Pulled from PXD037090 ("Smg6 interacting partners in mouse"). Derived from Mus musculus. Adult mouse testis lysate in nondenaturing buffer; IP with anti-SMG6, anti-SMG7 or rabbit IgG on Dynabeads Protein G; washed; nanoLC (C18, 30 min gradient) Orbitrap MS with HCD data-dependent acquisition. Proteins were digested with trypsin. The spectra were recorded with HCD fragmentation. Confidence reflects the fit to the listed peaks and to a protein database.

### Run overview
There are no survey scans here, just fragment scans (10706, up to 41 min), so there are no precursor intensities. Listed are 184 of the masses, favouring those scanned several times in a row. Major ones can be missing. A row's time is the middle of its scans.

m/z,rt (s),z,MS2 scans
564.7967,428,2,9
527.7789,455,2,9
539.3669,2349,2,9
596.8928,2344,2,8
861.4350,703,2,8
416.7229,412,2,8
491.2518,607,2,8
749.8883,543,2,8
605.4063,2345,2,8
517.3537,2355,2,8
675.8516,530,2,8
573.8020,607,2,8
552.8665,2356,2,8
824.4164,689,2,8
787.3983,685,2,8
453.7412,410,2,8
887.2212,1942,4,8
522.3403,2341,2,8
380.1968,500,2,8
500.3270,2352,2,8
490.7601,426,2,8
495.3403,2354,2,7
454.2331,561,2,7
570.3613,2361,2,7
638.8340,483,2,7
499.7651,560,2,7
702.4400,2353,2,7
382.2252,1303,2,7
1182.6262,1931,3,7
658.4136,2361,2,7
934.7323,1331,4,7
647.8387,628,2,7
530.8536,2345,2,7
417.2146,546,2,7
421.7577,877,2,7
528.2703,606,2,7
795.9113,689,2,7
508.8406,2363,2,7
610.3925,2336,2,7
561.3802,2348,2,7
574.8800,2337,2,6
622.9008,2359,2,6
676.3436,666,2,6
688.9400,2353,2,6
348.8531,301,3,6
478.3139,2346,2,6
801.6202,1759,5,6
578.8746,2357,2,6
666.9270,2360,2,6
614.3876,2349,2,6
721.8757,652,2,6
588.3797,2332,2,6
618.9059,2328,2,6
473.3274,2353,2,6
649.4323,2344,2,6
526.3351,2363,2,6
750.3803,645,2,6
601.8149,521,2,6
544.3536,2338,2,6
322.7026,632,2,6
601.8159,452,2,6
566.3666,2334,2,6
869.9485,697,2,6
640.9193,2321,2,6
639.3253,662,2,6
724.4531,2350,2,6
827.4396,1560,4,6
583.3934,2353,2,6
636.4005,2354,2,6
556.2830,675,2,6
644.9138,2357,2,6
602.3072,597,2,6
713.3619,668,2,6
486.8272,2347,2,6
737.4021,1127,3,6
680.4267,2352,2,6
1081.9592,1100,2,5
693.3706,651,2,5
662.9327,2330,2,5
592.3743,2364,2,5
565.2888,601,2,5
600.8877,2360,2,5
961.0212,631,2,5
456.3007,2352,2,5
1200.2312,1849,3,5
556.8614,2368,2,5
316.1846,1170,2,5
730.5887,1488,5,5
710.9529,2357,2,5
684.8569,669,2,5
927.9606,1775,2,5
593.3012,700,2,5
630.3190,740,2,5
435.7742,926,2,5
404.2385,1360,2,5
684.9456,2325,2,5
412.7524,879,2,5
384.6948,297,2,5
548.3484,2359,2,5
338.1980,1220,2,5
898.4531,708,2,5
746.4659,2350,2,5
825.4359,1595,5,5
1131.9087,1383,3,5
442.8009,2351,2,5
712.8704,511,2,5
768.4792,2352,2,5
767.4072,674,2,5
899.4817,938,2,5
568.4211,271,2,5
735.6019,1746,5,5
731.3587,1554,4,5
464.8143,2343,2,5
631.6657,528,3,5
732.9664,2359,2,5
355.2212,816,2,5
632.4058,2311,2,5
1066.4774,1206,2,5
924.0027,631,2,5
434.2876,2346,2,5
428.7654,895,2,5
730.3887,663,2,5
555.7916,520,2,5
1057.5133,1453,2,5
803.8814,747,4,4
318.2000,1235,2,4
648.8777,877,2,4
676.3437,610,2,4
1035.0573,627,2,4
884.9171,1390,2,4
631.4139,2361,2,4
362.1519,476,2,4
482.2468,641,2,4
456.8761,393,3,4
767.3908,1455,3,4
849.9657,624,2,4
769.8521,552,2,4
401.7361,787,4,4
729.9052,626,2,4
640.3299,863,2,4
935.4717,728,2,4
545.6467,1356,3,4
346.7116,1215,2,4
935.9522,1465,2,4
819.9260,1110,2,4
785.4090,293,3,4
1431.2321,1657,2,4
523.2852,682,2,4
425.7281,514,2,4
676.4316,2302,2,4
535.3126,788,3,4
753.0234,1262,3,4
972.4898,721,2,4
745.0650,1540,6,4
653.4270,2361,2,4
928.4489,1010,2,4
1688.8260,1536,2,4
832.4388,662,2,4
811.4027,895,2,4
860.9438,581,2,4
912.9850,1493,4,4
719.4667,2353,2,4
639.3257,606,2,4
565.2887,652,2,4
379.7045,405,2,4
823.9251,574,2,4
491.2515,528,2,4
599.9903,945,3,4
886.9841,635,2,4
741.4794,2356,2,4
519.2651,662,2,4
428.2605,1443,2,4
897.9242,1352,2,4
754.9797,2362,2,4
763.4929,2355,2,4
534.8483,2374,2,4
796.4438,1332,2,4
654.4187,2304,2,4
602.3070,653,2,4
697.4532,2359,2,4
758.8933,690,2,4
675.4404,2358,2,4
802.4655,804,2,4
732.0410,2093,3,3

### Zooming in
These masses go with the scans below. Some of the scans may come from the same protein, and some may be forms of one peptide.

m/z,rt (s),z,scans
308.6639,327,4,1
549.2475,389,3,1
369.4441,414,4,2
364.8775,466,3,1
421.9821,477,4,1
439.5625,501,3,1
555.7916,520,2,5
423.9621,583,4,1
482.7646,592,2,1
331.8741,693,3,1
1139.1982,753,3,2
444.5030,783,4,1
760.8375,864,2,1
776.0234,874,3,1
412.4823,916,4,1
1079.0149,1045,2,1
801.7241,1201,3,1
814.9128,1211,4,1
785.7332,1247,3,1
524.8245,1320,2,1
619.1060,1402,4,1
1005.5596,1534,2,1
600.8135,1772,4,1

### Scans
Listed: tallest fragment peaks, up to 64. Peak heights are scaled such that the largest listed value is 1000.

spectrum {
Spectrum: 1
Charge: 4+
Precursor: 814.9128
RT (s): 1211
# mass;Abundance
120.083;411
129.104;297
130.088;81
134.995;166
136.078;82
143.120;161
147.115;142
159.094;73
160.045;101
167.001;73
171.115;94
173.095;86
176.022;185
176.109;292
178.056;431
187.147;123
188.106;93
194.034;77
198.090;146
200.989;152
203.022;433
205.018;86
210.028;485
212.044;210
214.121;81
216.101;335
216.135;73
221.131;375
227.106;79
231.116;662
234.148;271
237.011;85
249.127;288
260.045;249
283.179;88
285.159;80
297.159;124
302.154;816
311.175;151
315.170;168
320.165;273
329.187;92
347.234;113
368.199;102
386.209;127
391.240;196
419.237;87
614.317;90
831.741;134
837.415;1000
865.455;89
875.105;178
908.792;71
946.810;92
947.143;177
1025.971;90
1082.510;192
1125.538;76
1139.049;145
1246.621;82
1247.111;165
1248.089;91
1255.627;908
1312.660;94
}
Candidate: FTAVNTLPEVENDRLENSPHQC[+57.0215]SSALLSK
Match confidence: 90%
Protein: E3 ubiquitin-protein ligase RNF19A (Rnf19a, P50636)
Ions assigned: y22+++ at 837.415, y22++ at 1255.627, b3-H2O at 302.154, b2-H2O at 231.116, imm(F) at 120.083, a2 at 221.131, int. NT at 216.101, y1-H2O at 129.104, b2 at 249.127, b3 at 320.165, y2 at 234.148, a4 at 391.240, y23+++ at 875.105, y25+++ M+1 at 947.143, int. VNT at 315.170, y22-NH3++ at 1247.111, int. AV-CO at 143.120, int. NTL-H2O at 311.175, int. NT-H2O at 198.090, y1 at 147.115, int. TAVN at 386.209, int. VNT-H2O at 297.159, y3 at 347.234, int. AV at 171.115, int. NT-CO at 188.106, int. NTL at 329.187, y25+++ at 946.810, y11++ at 614.317, y8 at 865.455, b4 at 419.237, int. TA at 173.095, y22-H2O++ at 1246.621, y1-NH3 at 130.088, int. VN at 214.121, int. AVN at 285.159, int. PE at 227.106, y2-H2O at 216.135, y24+++ at 908.792

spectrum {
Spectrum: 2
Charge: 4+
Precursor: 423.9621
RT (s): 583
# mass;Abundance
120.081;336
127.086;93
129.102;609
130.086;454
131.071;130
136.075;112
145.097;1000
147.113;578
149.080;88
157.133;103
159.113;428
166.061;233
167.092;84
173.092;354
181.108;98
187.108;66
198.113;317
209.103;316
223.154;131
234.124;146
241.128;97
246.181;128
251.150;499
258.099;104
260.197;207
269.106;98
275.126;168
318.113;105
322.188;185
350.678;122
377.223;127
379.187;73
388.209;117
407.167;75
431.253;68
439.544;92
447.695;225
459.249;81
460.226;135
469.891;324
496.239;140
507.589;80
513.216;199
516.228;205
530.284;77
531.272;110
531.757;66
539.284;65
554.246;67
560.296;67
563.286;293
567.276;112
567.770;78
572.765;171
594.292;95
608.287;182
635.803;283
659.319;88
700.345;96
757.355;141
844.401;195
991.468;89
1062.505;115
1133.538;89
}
Candidate: TALHHAAFSGHGEMVK
Match confidence: 99%
Protein: Serine/threonine-protein phosphatase 6 regulatory ankyrin repeat subunit A (Ankrd28, Q505D1)
Ions assigned: a2 at 145.097, y1-H2O at 129.102, y1 at 147.113, int. LH at 251.150, y1-NH3 at 130.086, b2 at 173.092, imm(F) at 120.081, y13+++ at 469.891, int. HA at 209.103, y5 at 563.286, y12++ at 635.803, y8 at 844.401, int. ALH at 322.188, int. HH at 275.126, y6+++ at 234.124, y9++ at 496.239, int. LH-CO at 223.154, y2 at 246.181, y3 at 377.223, y6++ at 350.678, int. LHH at 388.209, y10 at 1062.505, y11++ at 567.276, y15+++ at 531.272, int. GEM at 318.113, int. HA-CO at 181.108, y6 at 700.345, b12++ at 594.292, b13+++ at 439.544, y11 at 1133.538, y9 at 991.468, int. ALHH at 459.249, y14+++ at 507.589, y7++ at 379.187, b5 at 560.296, y10++ at 531.757

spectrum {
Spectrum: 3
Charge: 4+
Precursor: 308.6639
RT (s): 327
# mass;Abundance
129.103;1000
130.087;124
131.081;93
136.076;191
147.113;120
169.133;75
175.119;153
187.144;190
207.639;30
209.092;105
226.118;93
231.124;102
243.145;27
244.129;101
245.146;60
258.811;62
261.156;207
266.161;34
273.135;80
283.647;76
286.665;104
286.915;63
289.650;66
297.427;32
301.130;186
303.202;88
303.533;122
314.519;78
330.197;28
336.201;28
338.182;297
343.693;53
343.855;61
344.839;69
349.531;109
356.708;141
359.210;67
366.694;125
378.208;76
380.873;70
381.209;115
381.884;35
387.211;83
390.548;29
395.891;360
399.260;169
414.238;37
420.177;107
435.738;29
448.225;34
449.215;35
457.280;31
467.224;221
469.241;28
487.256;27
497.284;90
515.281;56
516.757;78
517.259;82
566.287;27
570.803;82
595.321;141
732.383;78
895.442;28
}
Candidate: AKHYHKEYR
Match confidence: 99%
Protein: Large ribosomal subunit protein uL30 (Rpl7, P14148)
Ions assigned: y2 at 338.182, y3 at 467.224, imm(Y) at 136.076, y1 at 175.119, y4 at 595.321, y5++ at 366.694, y7++ M+1 at 517.259, y5 at 732.383, y7++ at 516.757, y7+++ at 344.839, y4-NH3++ at 289.650, y3-H2O at 449.215, y6++ at 448.225, y6 at 895.442, int. KHYH at 566.287

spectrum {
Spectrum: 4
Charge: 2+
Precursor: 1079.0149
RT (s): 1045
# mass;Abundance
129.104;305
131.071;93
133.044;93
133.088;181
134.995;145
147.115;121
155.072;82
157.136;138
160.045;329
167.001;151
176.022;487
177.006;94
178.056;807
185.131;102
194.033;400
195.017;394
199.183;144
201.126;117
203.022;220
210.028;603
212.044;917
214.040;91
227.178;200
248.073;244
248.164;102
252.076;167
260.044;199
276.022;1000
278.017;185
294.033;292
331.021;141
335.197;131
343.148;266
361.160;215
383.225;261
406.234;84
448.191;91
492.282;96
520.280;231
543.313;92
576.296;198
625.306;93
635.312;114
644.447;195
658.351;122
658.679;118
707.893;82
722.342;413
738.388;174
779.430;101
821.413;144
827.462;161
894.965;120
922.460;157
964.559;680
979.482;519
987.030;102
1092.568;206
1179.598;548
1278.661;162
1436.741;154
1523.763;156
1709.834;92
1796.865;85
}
Candidate: C[+57.0215]SLSGESGTVSLGTVSDNASTK
Match confidence: 90%
Protein: E3 ubiquitin-protein ligase RNF19A (Rnf19a, P50636)
Ions assigned: y12 at 1179.598, y10 at 979.482, y7 at 722.342, y1-H2O at 129.104, b3-H2O at 343.148, b2 at 248.073, y5 at 520.280, b3 at 361.160, y11 at 1092.568, y13 at 1278.661, y9 at 922.460, y16 at 1523.763, y15 at 1436.741, y8 at 821.413, y3 at 335.197, y1 at 147.115, y6 at 635.312, y2 at 248.164, a1 at 133.044, y18 at 1709.834, b4 at 448.191, y19 at 1796.865, y4 at 406.234

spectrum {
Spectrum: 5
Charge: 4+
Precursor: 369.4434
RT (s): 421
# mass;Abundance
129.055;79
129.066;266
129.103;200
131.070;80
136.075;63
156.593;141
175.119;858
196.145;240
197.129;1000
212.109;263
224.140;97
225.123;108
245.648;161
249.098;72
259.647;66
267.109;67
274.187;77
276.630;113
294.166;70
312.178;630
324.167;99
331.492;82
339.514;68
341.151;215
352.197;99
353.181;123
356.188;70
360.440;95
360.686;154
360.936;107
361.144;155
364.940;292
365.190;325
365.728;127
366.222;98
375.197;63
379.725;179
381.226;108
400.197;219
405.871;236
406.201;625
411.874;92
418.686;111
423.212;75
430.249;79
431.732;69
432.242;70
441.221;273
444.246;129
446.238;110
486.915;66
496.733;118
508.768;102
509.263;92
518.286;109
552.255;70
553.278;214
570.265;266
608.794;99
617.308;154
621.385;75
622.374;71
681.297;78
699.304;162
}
Candidate: QIQLRHEEEHR
Match confidence: 99%
Protein: Paraspeckle component 1 (Pspc1, Q8R326)
Ions assigned: y1 at 175.119, y2 at 312.178, prec-NH3++++ at 365.190, prec-H2O++++ at 364.940, y3 at 441.221, y4 at 570.265, y3-H2O++ at 212.109, y5-H2O++ at 341.151, y8++ at 553.278, b6-H2O++ at 379.725, y5 at 699.304, y9++ at 617.308, y2++ at 156.593, b7-H2O++ at 444.246, b3-NH3 at 353.181, y7++ at 496.733, y4-H2O++ at 276.630, y6++ at 418.686, b2-NH3 at 225.123, b8-H2O++ at 508.768, y9-NH3++ at 608.794, b3-H2O at 352.197, b2-H2O at 224.140, b8-NH3++ at 509.263, y9+++ at 411.874, y7+++ at 331.492, y5-H2O at 681.297, b5-H2O at 621.385, y3-H2O at 423.212, int. HE-H2O at 249.098, y4-H2O at 552.255, y2-H2O at 294.166, int. HE at 267.109

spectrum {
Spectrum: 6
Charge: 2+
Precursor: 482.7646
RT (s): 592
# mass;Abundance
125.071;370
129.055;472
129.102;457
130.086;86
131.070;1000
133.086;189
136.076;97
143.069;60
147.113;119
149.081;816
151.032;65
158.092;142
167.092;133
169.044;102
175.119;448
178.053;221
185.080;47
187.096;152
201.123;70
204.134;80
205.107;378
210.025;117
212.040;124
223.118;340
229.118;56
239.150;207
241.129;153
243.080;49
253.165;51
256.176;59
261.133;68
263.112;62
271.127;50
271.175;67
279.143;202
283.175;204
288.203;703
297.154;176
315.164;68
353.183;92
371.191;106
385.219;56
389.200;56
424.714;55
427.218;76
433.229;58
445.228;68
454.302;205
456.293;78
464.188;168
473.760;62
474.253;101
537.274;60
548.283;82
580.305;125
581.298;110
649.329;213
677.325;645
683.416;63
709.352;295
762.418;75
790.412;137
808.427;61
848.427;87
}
Candidate: VREYELR
Match confidence: 99%
Protein: Large ribosomal subunit protein uL5 (Rpl11, Q9CXW4)
Ions assigned: y2 at 288.203, b5 at 677.325, y1 at 175.119, y5 at 709.352, a5 at 649.329, b2-NH3 at 239.150, y1-NH3 at 158.092, b6 at 790.412, y4 at 580.305, prec-NH3++ at 474.253, imm(Y) at 136.076, y6-NH3 at 848.427, b4 at 548.283, a6 at 762.418, y2-NH3 at 271.175, prec-H2O++ at 473.760, b2 at 256.176, y6++ at 433.229, b3 at 385.219, y6-NH3++ at 424.714

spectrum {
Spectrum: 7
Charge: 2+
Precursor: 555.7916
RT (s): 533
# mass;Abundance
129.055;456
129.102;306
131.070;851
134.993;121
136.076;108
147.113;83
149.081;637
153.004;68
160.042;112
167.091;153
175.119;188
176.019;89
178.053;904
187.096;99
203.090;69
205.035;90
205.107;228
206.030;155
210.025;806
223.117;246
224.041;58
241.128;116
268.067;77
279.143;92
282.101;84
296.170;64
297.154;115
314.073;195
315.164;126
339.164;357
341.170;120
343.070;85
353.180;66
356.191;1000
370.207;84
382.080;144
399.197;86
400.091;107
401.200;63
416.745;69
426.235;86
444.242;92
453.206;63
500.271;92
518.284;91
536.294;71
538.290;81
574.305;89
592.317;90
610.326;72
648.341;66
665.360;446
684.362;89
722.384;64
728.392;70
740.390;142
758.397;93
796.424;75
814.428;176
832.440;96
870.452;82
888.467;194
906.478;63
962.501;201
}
Candidate: none found

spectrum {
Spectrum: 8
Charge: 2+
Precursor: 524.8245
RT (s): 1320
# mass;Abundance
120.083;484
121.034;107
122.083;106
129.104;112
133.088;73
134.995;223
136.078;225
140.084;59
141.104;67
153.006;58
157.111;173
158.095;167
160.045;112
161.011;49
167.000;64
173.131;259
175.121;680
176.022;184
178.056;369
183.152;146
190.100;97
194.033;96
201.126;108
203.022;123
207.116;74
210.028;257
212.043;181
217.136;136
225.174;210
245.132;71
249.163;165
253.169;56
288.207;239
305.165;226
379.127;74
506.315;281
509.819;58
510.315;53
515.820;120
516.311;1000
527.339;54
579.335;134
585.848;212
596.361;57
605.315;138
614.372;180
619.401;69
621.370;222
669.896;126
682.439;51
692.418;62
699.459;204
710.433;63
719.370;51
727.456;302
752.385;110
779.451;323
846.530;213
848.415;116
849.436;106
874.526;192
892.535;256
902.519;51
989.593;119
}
Candidate: RISIGSLFR
Match confidence: 90%
Protein: E3 ubiquitin-protein ligase RNF19A (Rnf19a, P50636)
Ions assigned: prec-NH3++ at 516.311, y1 at 175.121, imm(F) at 120.083, y7 at 779.451, b7 at 727.456, int. IS-CO at 173.131, y8 at 892.535, y2-NH3 at 305.165, a8 at 846.530, a7 at 699.459, b8 at 874.526, b6 at 614.372, y1-H2O at 157.111, y1-NH3 at 158.095, y5 at 579.335, prec-H2O++ at 515.820, int. IS at 201.126, b7-NH3 at 710.433, y6 at 692.418, b6-H2O at 596.361, b2-NH3 at 253.169, b5 at 527.339, b5-NH3 at 510.315

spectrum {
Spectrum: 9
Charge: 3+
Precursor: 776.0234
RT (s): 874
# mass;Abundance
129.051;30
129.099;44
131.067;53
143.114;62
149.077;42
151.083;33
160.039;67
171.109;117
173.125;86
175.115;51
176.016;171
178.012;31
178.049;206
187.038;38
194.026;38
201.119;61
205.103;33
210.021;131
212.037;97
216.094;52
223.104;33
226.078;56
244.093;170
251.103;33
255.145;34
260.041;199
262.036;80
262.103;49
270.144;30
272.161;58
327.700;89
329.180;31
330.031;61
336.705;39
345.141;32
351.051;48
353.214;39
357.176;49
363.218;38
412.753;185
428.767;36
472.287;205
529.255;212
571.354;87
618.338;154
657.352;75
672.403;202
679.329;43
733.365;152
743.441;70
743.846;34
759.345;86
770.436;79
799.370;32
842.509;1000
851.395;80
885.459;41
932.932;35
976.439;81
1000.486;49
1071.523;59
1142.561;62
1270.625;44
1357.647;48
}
Candidate: SSSISYSQESGAAADDIKPC[+57.0215]PR
Match confidence: 99%
Protein: E3 ubiquitin-protein ligase RNF19A (Rnf19a, P50636)
Ions assigned: y4 at 529.255, b3-H2O at 244.093, y18++ at 976.439, y16++ at 851.395, y6 at 770.436, y5 at 657.352, y10 at 1142.561, y9 at 1071.523, y8 at 1000.486, b3 at 262.103, b4-H2O at 357.176, y13 at 1357.647, y12 at 1270.625, y13++ at 679.329, y7 at 885.459, y17++ at 932.932, y2-NH3 at 255.145, y14++ at 743.846, y15-NH3++ at 799.370, int. SQE at 345.141, y5++ at 329.180

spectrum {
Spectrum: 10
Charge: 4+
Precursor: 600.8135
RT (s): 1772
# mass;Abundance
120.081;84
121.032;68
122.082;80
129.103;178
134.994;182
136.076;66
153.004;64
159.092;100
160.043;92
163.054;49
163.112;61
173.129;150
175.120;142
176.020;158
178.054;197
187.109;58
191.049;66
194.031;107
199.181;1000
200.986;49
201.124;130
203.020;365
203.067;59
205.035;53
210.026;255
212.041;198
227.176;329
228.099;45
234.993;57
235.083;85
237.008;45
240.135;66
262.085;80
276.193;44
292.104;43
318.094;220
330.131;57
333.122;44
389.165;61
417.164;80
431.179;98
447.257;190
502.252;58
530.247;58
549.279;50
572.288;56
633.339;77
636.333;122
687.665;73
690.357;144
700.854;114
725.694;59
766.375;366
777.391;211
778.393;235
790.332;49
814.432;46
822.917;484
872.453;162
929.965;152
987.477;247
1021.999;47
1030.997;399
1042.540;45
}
Candidate: LILSDDVLMEKYEEFMLRR
Match confidence: 99%
Protein: E3 ubiquitin-protein ligase RNF19A (Rnf19a, P50636)
Ions assigned: a2 at 199.181, y12++ at 822.917, y16++ at 1030.997, y11++ at 766.375, b2 at 227.176, y15++ at 987.477, int. SDD at 318.094, y13++ at 872.453, y14++ at 929.965, int. LS-CO at 173.129, y1 at 175.120, int. LS at 201.124, y9++ at 636.333, y10++ at 700.854, int. LSDD at 431.179, imm(F) at 120.081, int. SDDV at 417.164, y16+++ at 687.665, imm(Y) at 136.076, int. SD at 203.067, int. DDV at 330.131, y8++ at 572.288, y16-H2O++ at 1021.999

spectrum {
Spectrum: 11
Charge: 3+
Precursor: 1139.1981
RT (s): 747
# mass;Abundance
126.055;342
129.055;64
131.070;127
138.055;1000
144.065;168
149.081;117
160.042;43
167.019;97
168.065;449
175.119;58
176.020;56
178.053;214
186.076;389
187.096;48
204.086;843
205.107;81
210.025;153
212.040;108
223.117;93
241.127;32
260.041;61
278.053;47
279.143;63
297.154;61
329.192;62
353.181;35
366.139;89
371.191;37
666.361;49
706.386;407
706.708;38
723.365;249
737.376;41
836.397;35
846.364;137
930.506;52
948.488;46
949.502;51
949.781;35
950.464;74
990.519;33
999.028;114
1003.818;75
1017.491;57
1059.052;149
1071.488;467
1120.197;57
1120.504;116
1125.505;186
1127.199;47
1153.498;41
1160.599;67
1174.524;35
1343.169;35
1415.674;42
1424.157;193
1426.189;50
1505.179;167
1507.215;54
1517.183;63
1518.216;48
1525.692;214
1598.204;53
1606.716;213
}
Candidate: none found

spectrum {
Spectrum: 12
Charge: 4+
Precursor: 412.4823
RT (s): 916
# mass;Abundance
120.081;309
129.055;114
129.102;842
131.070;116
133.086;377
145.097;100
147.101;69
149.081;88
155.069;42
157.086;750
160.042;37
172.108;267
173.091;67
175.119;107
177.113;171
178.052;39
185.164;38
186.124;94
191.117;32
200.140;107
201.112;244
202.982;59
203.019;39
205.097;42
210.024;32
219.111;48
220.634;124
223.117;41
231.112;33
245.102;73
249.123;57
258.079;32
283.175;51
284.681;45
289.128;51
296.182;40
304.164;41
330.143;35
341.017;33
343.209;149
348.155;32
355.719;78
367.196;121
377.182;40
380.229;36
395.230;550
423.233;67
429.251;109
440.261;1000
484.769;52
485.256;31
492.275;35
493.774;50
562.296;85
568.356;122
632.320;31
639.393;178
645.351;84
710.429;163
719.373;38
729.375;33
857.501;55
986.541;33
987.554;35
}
Candidate: ATGKGFVEFAAKPPAR
Match confidence: 99%
Protein: Paraspeckle component 1 (Pspc1, Q8R326)
Ions assigned: y4 at 440.261, imm(F) at 120.081, y3++ at 172.108, y6 at 639.393, y7 at 710.429, y3 at 343.209, y4++ at 220.634, y5 at 568.356, y8++ at 429.251, y1 at 175.119, int. AK at 200.140, a2 at 145.097, int. GK at 186.124, b6 at 562.296, y12++ at 645.351, y7++ at 355.719, y4-NH3 at 423.233, b2 at 173.091, y8 at 857.501, y9-H2O++ at 484.769, y9++ at 493.774, int. FA at 219.111, y5++ at 284.681, int. GF at 205.097, int. GFV at 304.164, int. EFA-H2O at 330.143, y14+++ at 492.275, y9 at 986.541, int. FA-CO at 191.117, int. EFA at 348.155, y9-NH3++ at 485.256

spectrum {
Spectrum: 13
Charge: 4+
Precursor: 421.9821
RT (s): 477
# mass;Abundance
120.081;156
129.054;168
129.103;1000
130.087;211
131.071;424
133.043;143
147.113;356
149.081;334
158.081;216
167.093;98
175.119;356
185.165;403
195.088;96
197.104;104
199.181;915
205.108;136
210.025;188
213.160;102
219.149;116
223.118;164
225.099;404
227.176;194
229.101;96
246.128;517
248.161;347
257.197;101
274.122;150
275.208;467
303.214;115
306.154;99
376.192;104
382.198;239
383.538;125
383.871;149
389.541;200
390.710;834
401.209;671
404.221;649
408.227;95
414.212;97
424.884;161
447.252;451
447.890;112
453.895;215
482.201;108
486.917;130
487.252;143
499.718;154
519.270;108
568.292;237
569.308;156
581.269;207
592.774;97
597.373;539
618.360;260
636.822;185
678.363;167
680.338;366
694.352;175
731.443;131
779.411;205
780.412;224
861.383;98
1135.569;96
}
Candidate: LLVSHGAEVTC[+57.0215]KDKK
Match confidence: 99%
Protein: Serine/threonine-protein phosphatase 6 regulatory ankyrin repeat subunit A (Ankrd28, Q505D1)
Ions assigned: y1-H2O at 129.103, a2 at 199.181, b8++ at 404.221, y2 at 275.208, y12++ at 680.338, y1 at 147.113, y10++ at 568.292, y12+++ at 453.895, y1-NH3 at 130.087, y6 at 779.411, b2 at 227.176, y11++ at 636.822, y5 at 678.363, y11+++ at 424.884, y13+++ M+1 at 487.252, imm(C(cam)) at 133.043, y13+++ at 486.917, y2-H2O at 257.197, y10 at 1135.569

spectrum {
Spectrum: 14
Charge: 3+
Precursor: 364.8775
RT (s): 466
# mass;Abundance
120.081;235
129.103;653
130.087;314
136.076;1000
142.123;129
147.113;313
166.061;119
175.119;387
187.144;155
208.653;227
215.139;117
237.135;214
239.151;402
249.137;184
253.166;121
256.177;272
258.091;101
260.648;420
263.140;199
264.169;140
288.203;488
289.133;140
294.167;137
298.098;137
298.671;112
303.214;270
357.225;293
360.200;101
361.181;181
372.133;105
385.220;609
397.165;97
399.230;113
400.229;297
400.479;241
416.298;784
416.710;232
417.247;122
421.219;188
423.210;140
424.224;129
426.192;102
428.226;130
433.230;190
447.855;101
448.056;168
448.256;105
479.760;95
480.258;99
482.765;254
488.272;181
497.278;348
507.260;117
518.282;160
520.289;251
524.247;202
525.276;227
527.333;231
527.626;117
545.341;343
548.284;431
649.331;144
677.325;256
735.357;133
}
Relative to scan 6, this peptide measures about 128.10 Da heavier. Shared peaks include scan 6's b2, b3, b4 and b5. Shifted by that mass, divided by the ion's charge: scan 6's y1 to 303.214 (y2 here), y2 to 416.298 (y3 here), y6++ to 497.278 (y7++ here).
Candidate: VREYELRK
Match confidence: 99%
Protein: Large ribosomal subunit protein uL5 (Rpl11, Q9CXW4)
Ions assigned: imm(Y) at 136.076, y3 at 416.298, y1-H2O at 129.103, b3 at 385.220, b4 at 548.284, b2-NH3 at 239.151, y7++ at 497.278, y4 at 545.341, y1-NH3 at 130.087, y1 at 147.113, a3 at 357.225, b2 at 256.177, y2 at 303.214, b5 at 677.325, a4 at 520.289, y4-H2O at 527.333, y3++ at 208.653, y7-H2O++ at 488.272, a5 at 649.331, y4-H2O++ at 264.169

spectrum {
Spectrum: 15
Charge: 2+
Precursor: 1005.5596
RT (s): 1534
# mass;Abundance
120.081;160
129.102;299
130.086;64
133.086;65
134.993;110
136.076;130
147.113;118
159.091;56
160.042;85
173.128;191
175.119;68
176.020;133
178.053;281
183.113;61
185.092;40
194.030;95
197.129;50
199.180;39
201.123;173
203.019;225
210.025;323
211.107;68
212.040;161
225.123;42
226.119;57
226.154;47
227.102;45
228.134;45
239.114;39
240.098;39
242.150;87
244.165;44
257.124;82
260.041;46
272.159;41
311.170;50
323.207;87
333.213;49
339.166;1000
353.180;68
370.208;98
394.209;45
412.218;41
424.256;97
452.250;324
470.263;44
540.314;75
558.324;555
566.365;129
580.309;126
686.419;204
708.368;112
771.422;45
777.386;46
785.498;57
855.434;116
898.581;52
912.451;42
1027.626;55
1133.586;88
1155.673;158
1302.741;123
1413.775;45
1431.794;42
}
Candidate: [+42.0106]-EVQLQQSGAELVKPGASVK
Match confidence: 90%
Protein: Immunoglobulin heavy variable 1-47 (Ighv1-47, A0A0A6YY41) (or a close relative)
Ions assigned: y6 at 558.324, y1-H2O at 129.102, y7 at 686.419, y12 at 1155.673, y1 at 147.113, b7 at 855.434, int. QLQ at 370.208, y6-H2O at 540.314, y1-NH3 at 130.086, y8 at 785.498, int. PGA at 226.119, y10 at 1027.626, y9 at 898.581, y3 at 333.213, b8 at 912.451, int. PGASV at 412.218

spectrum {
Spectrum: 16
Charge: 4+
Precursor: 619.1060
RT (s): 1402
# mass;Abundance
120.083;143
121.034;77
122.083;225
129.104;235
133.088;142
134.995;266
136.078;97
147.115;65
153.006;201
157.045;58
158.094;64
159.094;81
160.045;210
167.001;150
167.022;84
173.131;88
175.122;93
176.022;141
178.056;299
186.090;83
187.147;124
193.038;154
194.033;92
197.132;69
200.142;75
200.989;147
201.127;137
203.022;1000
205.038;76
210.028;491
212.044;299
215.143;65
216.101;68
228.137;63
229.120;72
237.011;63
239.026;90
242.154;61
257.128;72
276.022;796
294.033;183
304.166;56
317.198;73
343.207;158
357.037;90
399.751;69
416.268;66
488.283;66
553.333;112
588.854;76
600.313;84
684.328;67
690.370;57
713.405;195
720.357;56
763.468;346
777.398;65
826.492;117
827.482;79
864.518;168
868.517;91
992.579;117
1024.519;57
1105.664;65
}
Candidate: ITDRNLINATNAALQTPLHVAAR
Match confidence: 90%
Protein: Serine/threonine-protein phosphatase 6 regulatory ankyrin repeat subunit A (Ankrd28, Q505D1)
Ions assigned: y7 at 763.468, b6 at 713.405, y8 at 864.518, a2 at 187.147, b7 at 826.492, y9 at 992.579, y10++ at 553.333, y1 at 175.122, b5 at 600.313, y11++ at 588.854, y3 at 317.198, int. NAA at 257.128, b2-H2O at 197.132, y14+++ at 488.283, y4 at 416.268, y10 at 1105.664, b2 at 215.143, y1-NH3 at 158.094, int. VAA at 242.154

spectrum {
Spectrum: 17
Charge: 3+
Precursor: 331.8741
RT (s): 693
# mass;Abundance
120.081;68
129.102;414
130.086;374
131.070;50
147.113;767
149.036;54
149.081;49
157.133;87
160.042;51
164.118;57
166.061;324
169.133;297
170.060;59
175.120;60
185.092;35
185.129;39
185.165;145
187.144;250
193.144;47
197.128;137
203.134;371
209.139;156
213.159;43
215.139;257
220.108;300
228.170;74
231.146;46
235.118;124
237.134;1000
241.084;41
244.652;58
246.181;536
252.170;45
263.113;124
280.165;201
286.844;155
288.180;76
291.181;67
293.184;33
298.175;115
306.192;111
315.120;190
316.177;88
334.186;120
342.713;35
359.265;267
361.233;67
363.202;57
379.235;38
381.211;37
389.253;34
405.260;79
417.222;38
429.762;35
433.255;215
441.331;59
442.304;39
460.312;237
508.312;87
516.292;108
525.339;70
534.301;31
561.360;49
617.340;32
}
Candidate: VHPVTTLVK
Match confidence: 99%
Protein: L-lactate dehydrogenase C chain (Ldhc, P00342)
Ions assigned: b2 at 237.134, y1 at 147.113, y2 at 246.181, y1-H2O at 129.102, y1-NH3 at 130.086, int. PV-CO at 169.133, y3 at 359.265, int. TL at 215.139, int. TL-CO at 187.144, y4 at 460.312, b4 at 433.255, int. PVT-H2O at 280.165, a2 at 209.139, int. LV-CO at 185.165, int. PV at 197.128, int. HP at 235.118, b3 at 334.186, int. PVT at 298.175, a3 at 306.192, b5-H2O at 516.292, b3-H2O at 316.177, a4 at 405.260, y2-H2O at 228.170, y5 at 561.360, int. LV at 213.159, y4-H2O at 442.304, b6-H2O at 617.340, b5 at 534.301

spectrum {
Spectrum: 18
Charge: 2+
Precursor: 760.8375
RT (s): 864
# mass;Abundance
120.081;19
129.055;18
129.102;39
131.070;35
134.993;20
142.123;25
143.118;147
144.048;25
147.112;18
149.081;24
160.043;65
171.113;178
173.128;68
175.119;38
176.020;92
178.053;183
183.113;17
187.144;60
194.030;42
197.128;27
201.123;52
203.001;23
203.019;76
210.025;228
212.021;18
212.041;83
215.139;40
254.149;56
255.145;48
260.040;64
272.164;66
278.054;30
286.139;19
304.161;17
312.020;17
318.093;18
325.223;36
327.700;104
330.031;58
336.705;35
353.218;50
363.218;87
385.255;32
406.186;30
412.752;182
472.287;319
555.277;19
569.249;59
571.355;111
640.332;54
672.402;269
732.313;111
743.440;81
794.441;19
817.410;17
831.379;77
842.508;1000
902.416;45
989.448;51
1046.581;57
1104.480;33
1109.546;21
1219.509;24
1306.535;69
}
Candidate: LTSDDSAVYYC[+57.0215]AR
Match confidence: 90%
Protein: Immunoglobulin heavy variable 1-47 (Ighv1-47, A0A0A6YY41)
Ions assigned: y5 at 732.313, y6 at 831.379, y11 at 1306.535, a2 at 187.144, y4 at 569.249, y8 at 989.448, y7 at 902.416, b2 at 215.139, y1 at 175.119, y9 at 1104.480, y3 at 406.186, b2-H2O at 197.128, y10 at 1219.509

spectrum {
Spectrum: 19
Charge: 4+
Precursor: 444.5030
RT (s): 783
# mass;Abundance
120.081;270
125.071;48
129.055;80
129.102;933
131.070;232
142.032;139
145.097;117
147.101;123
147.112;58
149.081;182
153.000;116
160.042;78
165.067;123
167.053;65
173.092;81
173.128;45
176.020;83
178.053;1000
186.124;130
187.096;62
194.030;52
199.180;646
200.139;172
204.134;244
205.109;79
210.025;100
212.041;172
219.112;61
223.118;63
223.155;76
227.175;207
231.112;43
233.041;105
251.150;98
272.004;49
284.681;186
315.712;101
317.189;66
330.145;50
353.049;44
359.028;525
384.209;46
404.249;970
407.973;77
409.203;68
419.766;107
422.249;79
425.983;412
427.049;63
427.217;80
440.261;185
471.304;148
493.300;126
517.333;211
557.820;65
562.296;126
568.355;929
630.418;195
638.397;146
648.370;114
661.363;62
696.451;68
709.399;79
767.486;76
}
Compared with scan 12, the neutral mass is about 128.08 Da heavier. Shared peaks include scan 12's b2 and b6. Shifted by that mass, divided by the ion's charge: scan 12's y3 to 471.304 (y4 here), y4 to 568.355 (y5 here), y4++ to 284.681 (y5++ here), y5 to 696.451 (y6 here), y6 to 767.486 (y7 here).
Candidate: ATGKGFVEFAAKPPARK
Match confidence: 99%
Protein: Paraspeckle component 1 (Pspc1, Q8R326)
Ions assigned: y1-H2O at 129.102, y5 at 568.355, imm(F) at 120.081, y5++ at 284.681, y4 at 471.304, y9++ at 493.300, b6 at 562.296, a2 at 145.097, y8++ at 419.766, b2 at 173.092, y13++ at 709.399, int. PPAR at 422.249, y7 at 767.486, y6 at 696.451, y10++ at 557.820, b7 at 661.363, y1 at 147.112

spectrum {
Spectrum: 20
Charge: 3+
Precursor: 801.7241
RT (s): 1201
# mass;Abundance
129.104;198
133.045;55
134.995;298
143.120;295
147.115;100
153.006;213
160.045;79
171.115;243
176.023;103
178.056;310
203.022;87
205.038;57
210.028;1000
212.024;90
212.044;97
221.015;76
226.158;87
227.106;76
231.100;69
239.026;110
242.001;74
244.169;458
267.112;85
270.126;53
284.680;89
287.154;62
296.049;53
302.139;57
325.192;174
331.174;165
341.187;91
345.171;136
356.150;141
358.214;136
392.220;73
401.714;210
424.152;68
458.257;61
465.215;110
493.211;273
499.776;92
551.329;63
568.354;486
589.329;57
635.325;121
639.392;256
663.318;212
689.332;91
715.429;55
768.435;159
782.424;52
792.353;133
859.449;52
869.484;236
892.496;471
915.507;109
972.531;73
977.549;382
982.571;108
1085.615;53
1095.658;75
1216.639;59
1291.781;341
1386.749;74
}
Candidate: SLSLC[+57.0215]C[+57.0215]KSGPPAANTKPNSAGSAK
Match confidence: 45%
Competing matches: RRESTSPKPADSAC[+57.0215]SSPVPSTGK picked at isotope +1 (prob. 10%)
Protein: Uncharacterized protein (Ccdc13, Q9D6H4), if the peptide is right
Ions assigned (best match): y4-NH3 at 345.171, y1 at 147.115, y13 at 1216.639, y9 at 859.449

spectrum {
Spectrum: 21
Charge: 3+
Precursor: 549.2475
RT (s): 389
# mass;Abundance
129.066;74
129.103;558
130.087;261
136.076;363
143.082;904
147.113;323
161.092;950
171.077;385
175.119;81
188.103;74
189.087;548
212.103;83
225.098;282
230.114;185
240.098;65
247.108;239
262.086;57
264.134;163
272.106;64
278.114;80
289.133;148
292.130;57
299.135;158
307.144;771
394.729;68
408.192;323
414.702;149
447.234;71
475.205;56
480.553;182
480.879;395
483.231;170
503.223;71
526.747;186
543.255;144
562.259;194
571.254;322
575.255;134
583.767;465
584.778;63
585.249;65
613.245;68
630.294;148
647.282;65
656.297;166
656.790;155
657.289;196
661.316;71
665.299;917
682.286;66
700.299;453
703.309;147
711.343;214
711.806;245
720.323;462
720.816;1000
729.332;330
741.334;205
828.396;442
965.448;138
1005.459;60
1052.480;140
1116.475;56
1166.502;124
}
Candidate: STQYNSHKEYTC[+57.0215]K
Match confidence: 99%
Ions assigned: y11-NH3++ at 720.816, a2 at 161.092, y10++ at 665.299, y2 at 307.144, y1-H2O at 129.103, b2 at 189.087, y9++ at 583.767, y11-H2O++ at 720.323, y5 at 700.299, y6 at 828.396, b2-H2O at 171.077, imm(Y) at 136.076, y11++ at 729.332, y1 at 147.113, y3 at 408.192, y4 at 571.254, int. SH at 225.098, y1-NH3 at 130.087, y10-NH3++ M+1 at 657.289, y8++ at 526.747, int. TQ at 230.114, y7++ at 483.231, y10-H2O++ at 656.297, int. QY-CO at 264.134, b3-H2O at 299.135, y10-NH3++ at 656.790, y6++ at 414.702, y2-H2O at 289.133, y8 at 1052.480, y7 at 965.448, y9-NH3++ at 575.255, int. TQ-H2O at 212.103, int. YN at 278.114, y5-H2O at 682.286, int. TC[+57.0215] at 262.086, int. QY at 292.130

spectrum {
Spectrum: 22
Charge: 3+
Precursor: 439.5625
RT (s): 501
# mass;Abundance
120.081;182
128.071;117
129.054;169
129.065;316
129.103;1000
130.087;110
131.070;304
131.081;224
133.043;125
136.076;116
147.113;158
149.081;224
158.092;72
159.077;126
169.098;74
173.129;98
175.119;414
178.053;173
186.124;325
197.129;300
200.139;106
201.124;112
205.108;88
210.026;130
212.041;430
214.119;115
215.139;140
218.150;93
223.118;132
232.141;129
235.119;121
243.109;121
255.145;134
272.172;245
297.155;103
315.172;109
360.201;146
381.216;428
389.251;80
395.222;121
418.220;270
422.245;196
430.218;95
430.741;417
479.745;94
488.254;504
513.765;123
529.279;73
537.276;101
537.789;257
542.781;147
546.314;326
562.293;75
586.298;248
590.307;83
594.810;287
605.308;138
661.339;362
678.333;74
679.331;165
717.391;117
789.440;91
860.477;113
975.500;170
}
Candidate: GANVDAKDKWGR
Match confidence: 99%
Protein: Serine/threonine-protein phosphatase 6 regulatory ankyrin repeat subunit A (Ankrd28, Q505D1)
Ions assigned: y8++ at 488.254, y7++ at 430.741, y1 at 175.119, y5 at 661.339, y4 at 546.314, b2 at 129.065, y10++ at 594.810, y3 at 418.220, y9++ at 537.789, y10-NH3++ at 586.298, y8 at 975.500, y2 at 232.141, b3 at 243.109, y6++ at 395.222, y7 at 860.477, y8-NH3++ at 479.745, y6 at 789.440, y1-NH3 at 158.092

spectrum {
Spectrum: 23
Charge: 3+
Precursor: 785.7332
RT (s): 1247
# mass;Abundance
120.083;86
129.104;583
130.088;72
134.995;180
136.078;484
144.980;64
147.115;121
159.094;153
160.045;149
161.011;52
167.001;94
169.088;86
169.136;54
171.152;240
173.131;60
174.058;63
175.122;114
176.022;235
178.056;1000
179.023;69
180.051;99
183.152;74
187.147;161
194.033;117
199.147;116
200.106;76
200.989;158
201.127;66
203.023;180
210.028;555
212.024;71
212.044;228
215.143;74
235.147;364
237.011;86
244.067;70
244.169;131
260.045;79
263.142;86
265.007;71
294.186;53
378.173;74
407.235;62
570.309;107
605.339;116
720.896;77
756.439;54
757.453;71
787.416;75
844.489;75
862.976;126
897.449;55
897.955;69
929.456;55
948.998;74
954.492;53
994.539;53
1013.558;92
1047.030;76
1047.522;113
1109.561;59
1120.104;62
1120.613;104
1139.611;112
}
Candidate: YVDAIDVC[+57.0215]HQVLEAHPTYPK
Match confidence: 90%
Protein: Tetratricopeptide repeat protein 21B (Ttc21b, Q0HA38)
Ions assigned: y1-H2O at 129.104, imm(Y) at 136.078, a2 at 235.147, y2 at 244.169, y1 at 147.115, y5 at 605.339, y18++ M+1 at 1047.522, b2 at 263.142, y18++ at 1047.030, b3 at 378.173, y1-NH3 at 130.088, y15++ M+1 at 897.955, y3 at 407.235, y15++ at 897.449

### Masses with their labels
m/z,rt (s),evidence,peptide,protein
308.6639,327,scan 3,AKHYHKEYR,Rpl7
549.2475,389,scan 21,STQYNSHKEYTC[+57.0215]K,-
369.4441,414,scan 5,QIQLRHEEEHR,Pspc1
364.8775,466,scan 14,VREYELRK,Rpl11
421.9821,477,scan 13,LLVSHGAEVTC[+57.0215]KDKK,Ankrd28
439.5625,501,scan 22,GANVDAKDKWGR,Ankrd28
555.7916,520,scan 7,not assigned,-
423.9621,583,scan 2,TALHHAAFSGHGEMVK,Ankrd28
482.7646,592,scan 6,VREYELR,Rpl11
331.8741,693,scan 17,VHPVTTLVK,Ldhc
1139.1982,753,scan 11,not assigned,-
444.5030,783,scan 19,ATGKGFVEFAAKPPARK,Pspc1
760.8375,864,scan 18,LTSDDSAVYYC[+57.0215]AR,Ighv1-47
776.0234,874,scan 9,SSSISYSQESGAAADDIKPC[+57.0215]PR,Rnf19a
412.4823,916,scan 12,ATGKGFVEFAAKPPAR,Pspc1
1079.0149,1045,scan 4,C[+57.0215]SLSGESGTVSLGTVSDNASTK,Rnf19a
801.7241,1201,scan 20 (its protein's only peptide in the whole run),SLSLC[+57.0215]C[+57.0215]KSGPPAANTKPNSAGSAK (only a guess),"Ccdc13, if the peptide is right (rests on one peptide)"
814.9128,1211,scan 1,FTAVNTLPEVENDRLENSPHQC[+57.0215]SSALLSK,Rnf19a
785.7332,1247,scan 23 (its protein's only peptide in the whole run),YVDAIDVC[+57.0215]HQVLEAHPTYPK,Ttc21b (rests on one peptide)
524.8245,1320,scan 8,RISIGSLFR,Rnf19a
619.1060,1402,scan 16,ITDRNLINATNAALQTPLHVAAR,Ankrd28
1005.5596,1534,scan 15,[+42.0106]-EVQLQQSGAELVKPGASVK,Ighv1-47 (or a close relative)
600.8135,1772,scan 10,LILSDDVLMEKYEEFMLRR,Rnf19a

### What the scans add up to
- Scans 1, 4, 8, 9 and 10: 5 peptides of E3 ubiquitin-protein ligase RNF19A (Rnf19a, P50636). These scans cover residues 64-72, 190-208, 282-303, 573-594 and 754-782 of its 840 residues.
- Scans 2, 13, 16 and 22: 4 peptides of Serine/threonine-protein phosphatase 6 regulatory ankyrin repeat subunit A (Ankrd28, Q505D1). These scans cover residues 142-157, 191-205, 676-687 and 913-935 of its 1053 residues.
- Scans 5, 12 and 19: 3 peptides of Paraspeckle component 1 (Pspc1, Q8R326). These scans cover residues 194-210 and 346-356 of its 523 residues.
- Scans 6 and 14: 2 peptides of Large ribosomal subunit protein uL5 (Rpl11, Q9CXW4). These scans cover residues 89-96 of its 178 residues.
- Scans 15 and 18: 2 peptides of Immunoglobulin heavy variable 1-47 (Ighv1-47, A0A0A6YY41). These scans cover residues 20-38 and 105-117 of its 117 residues. 1 of the peptides could also come from a close relative.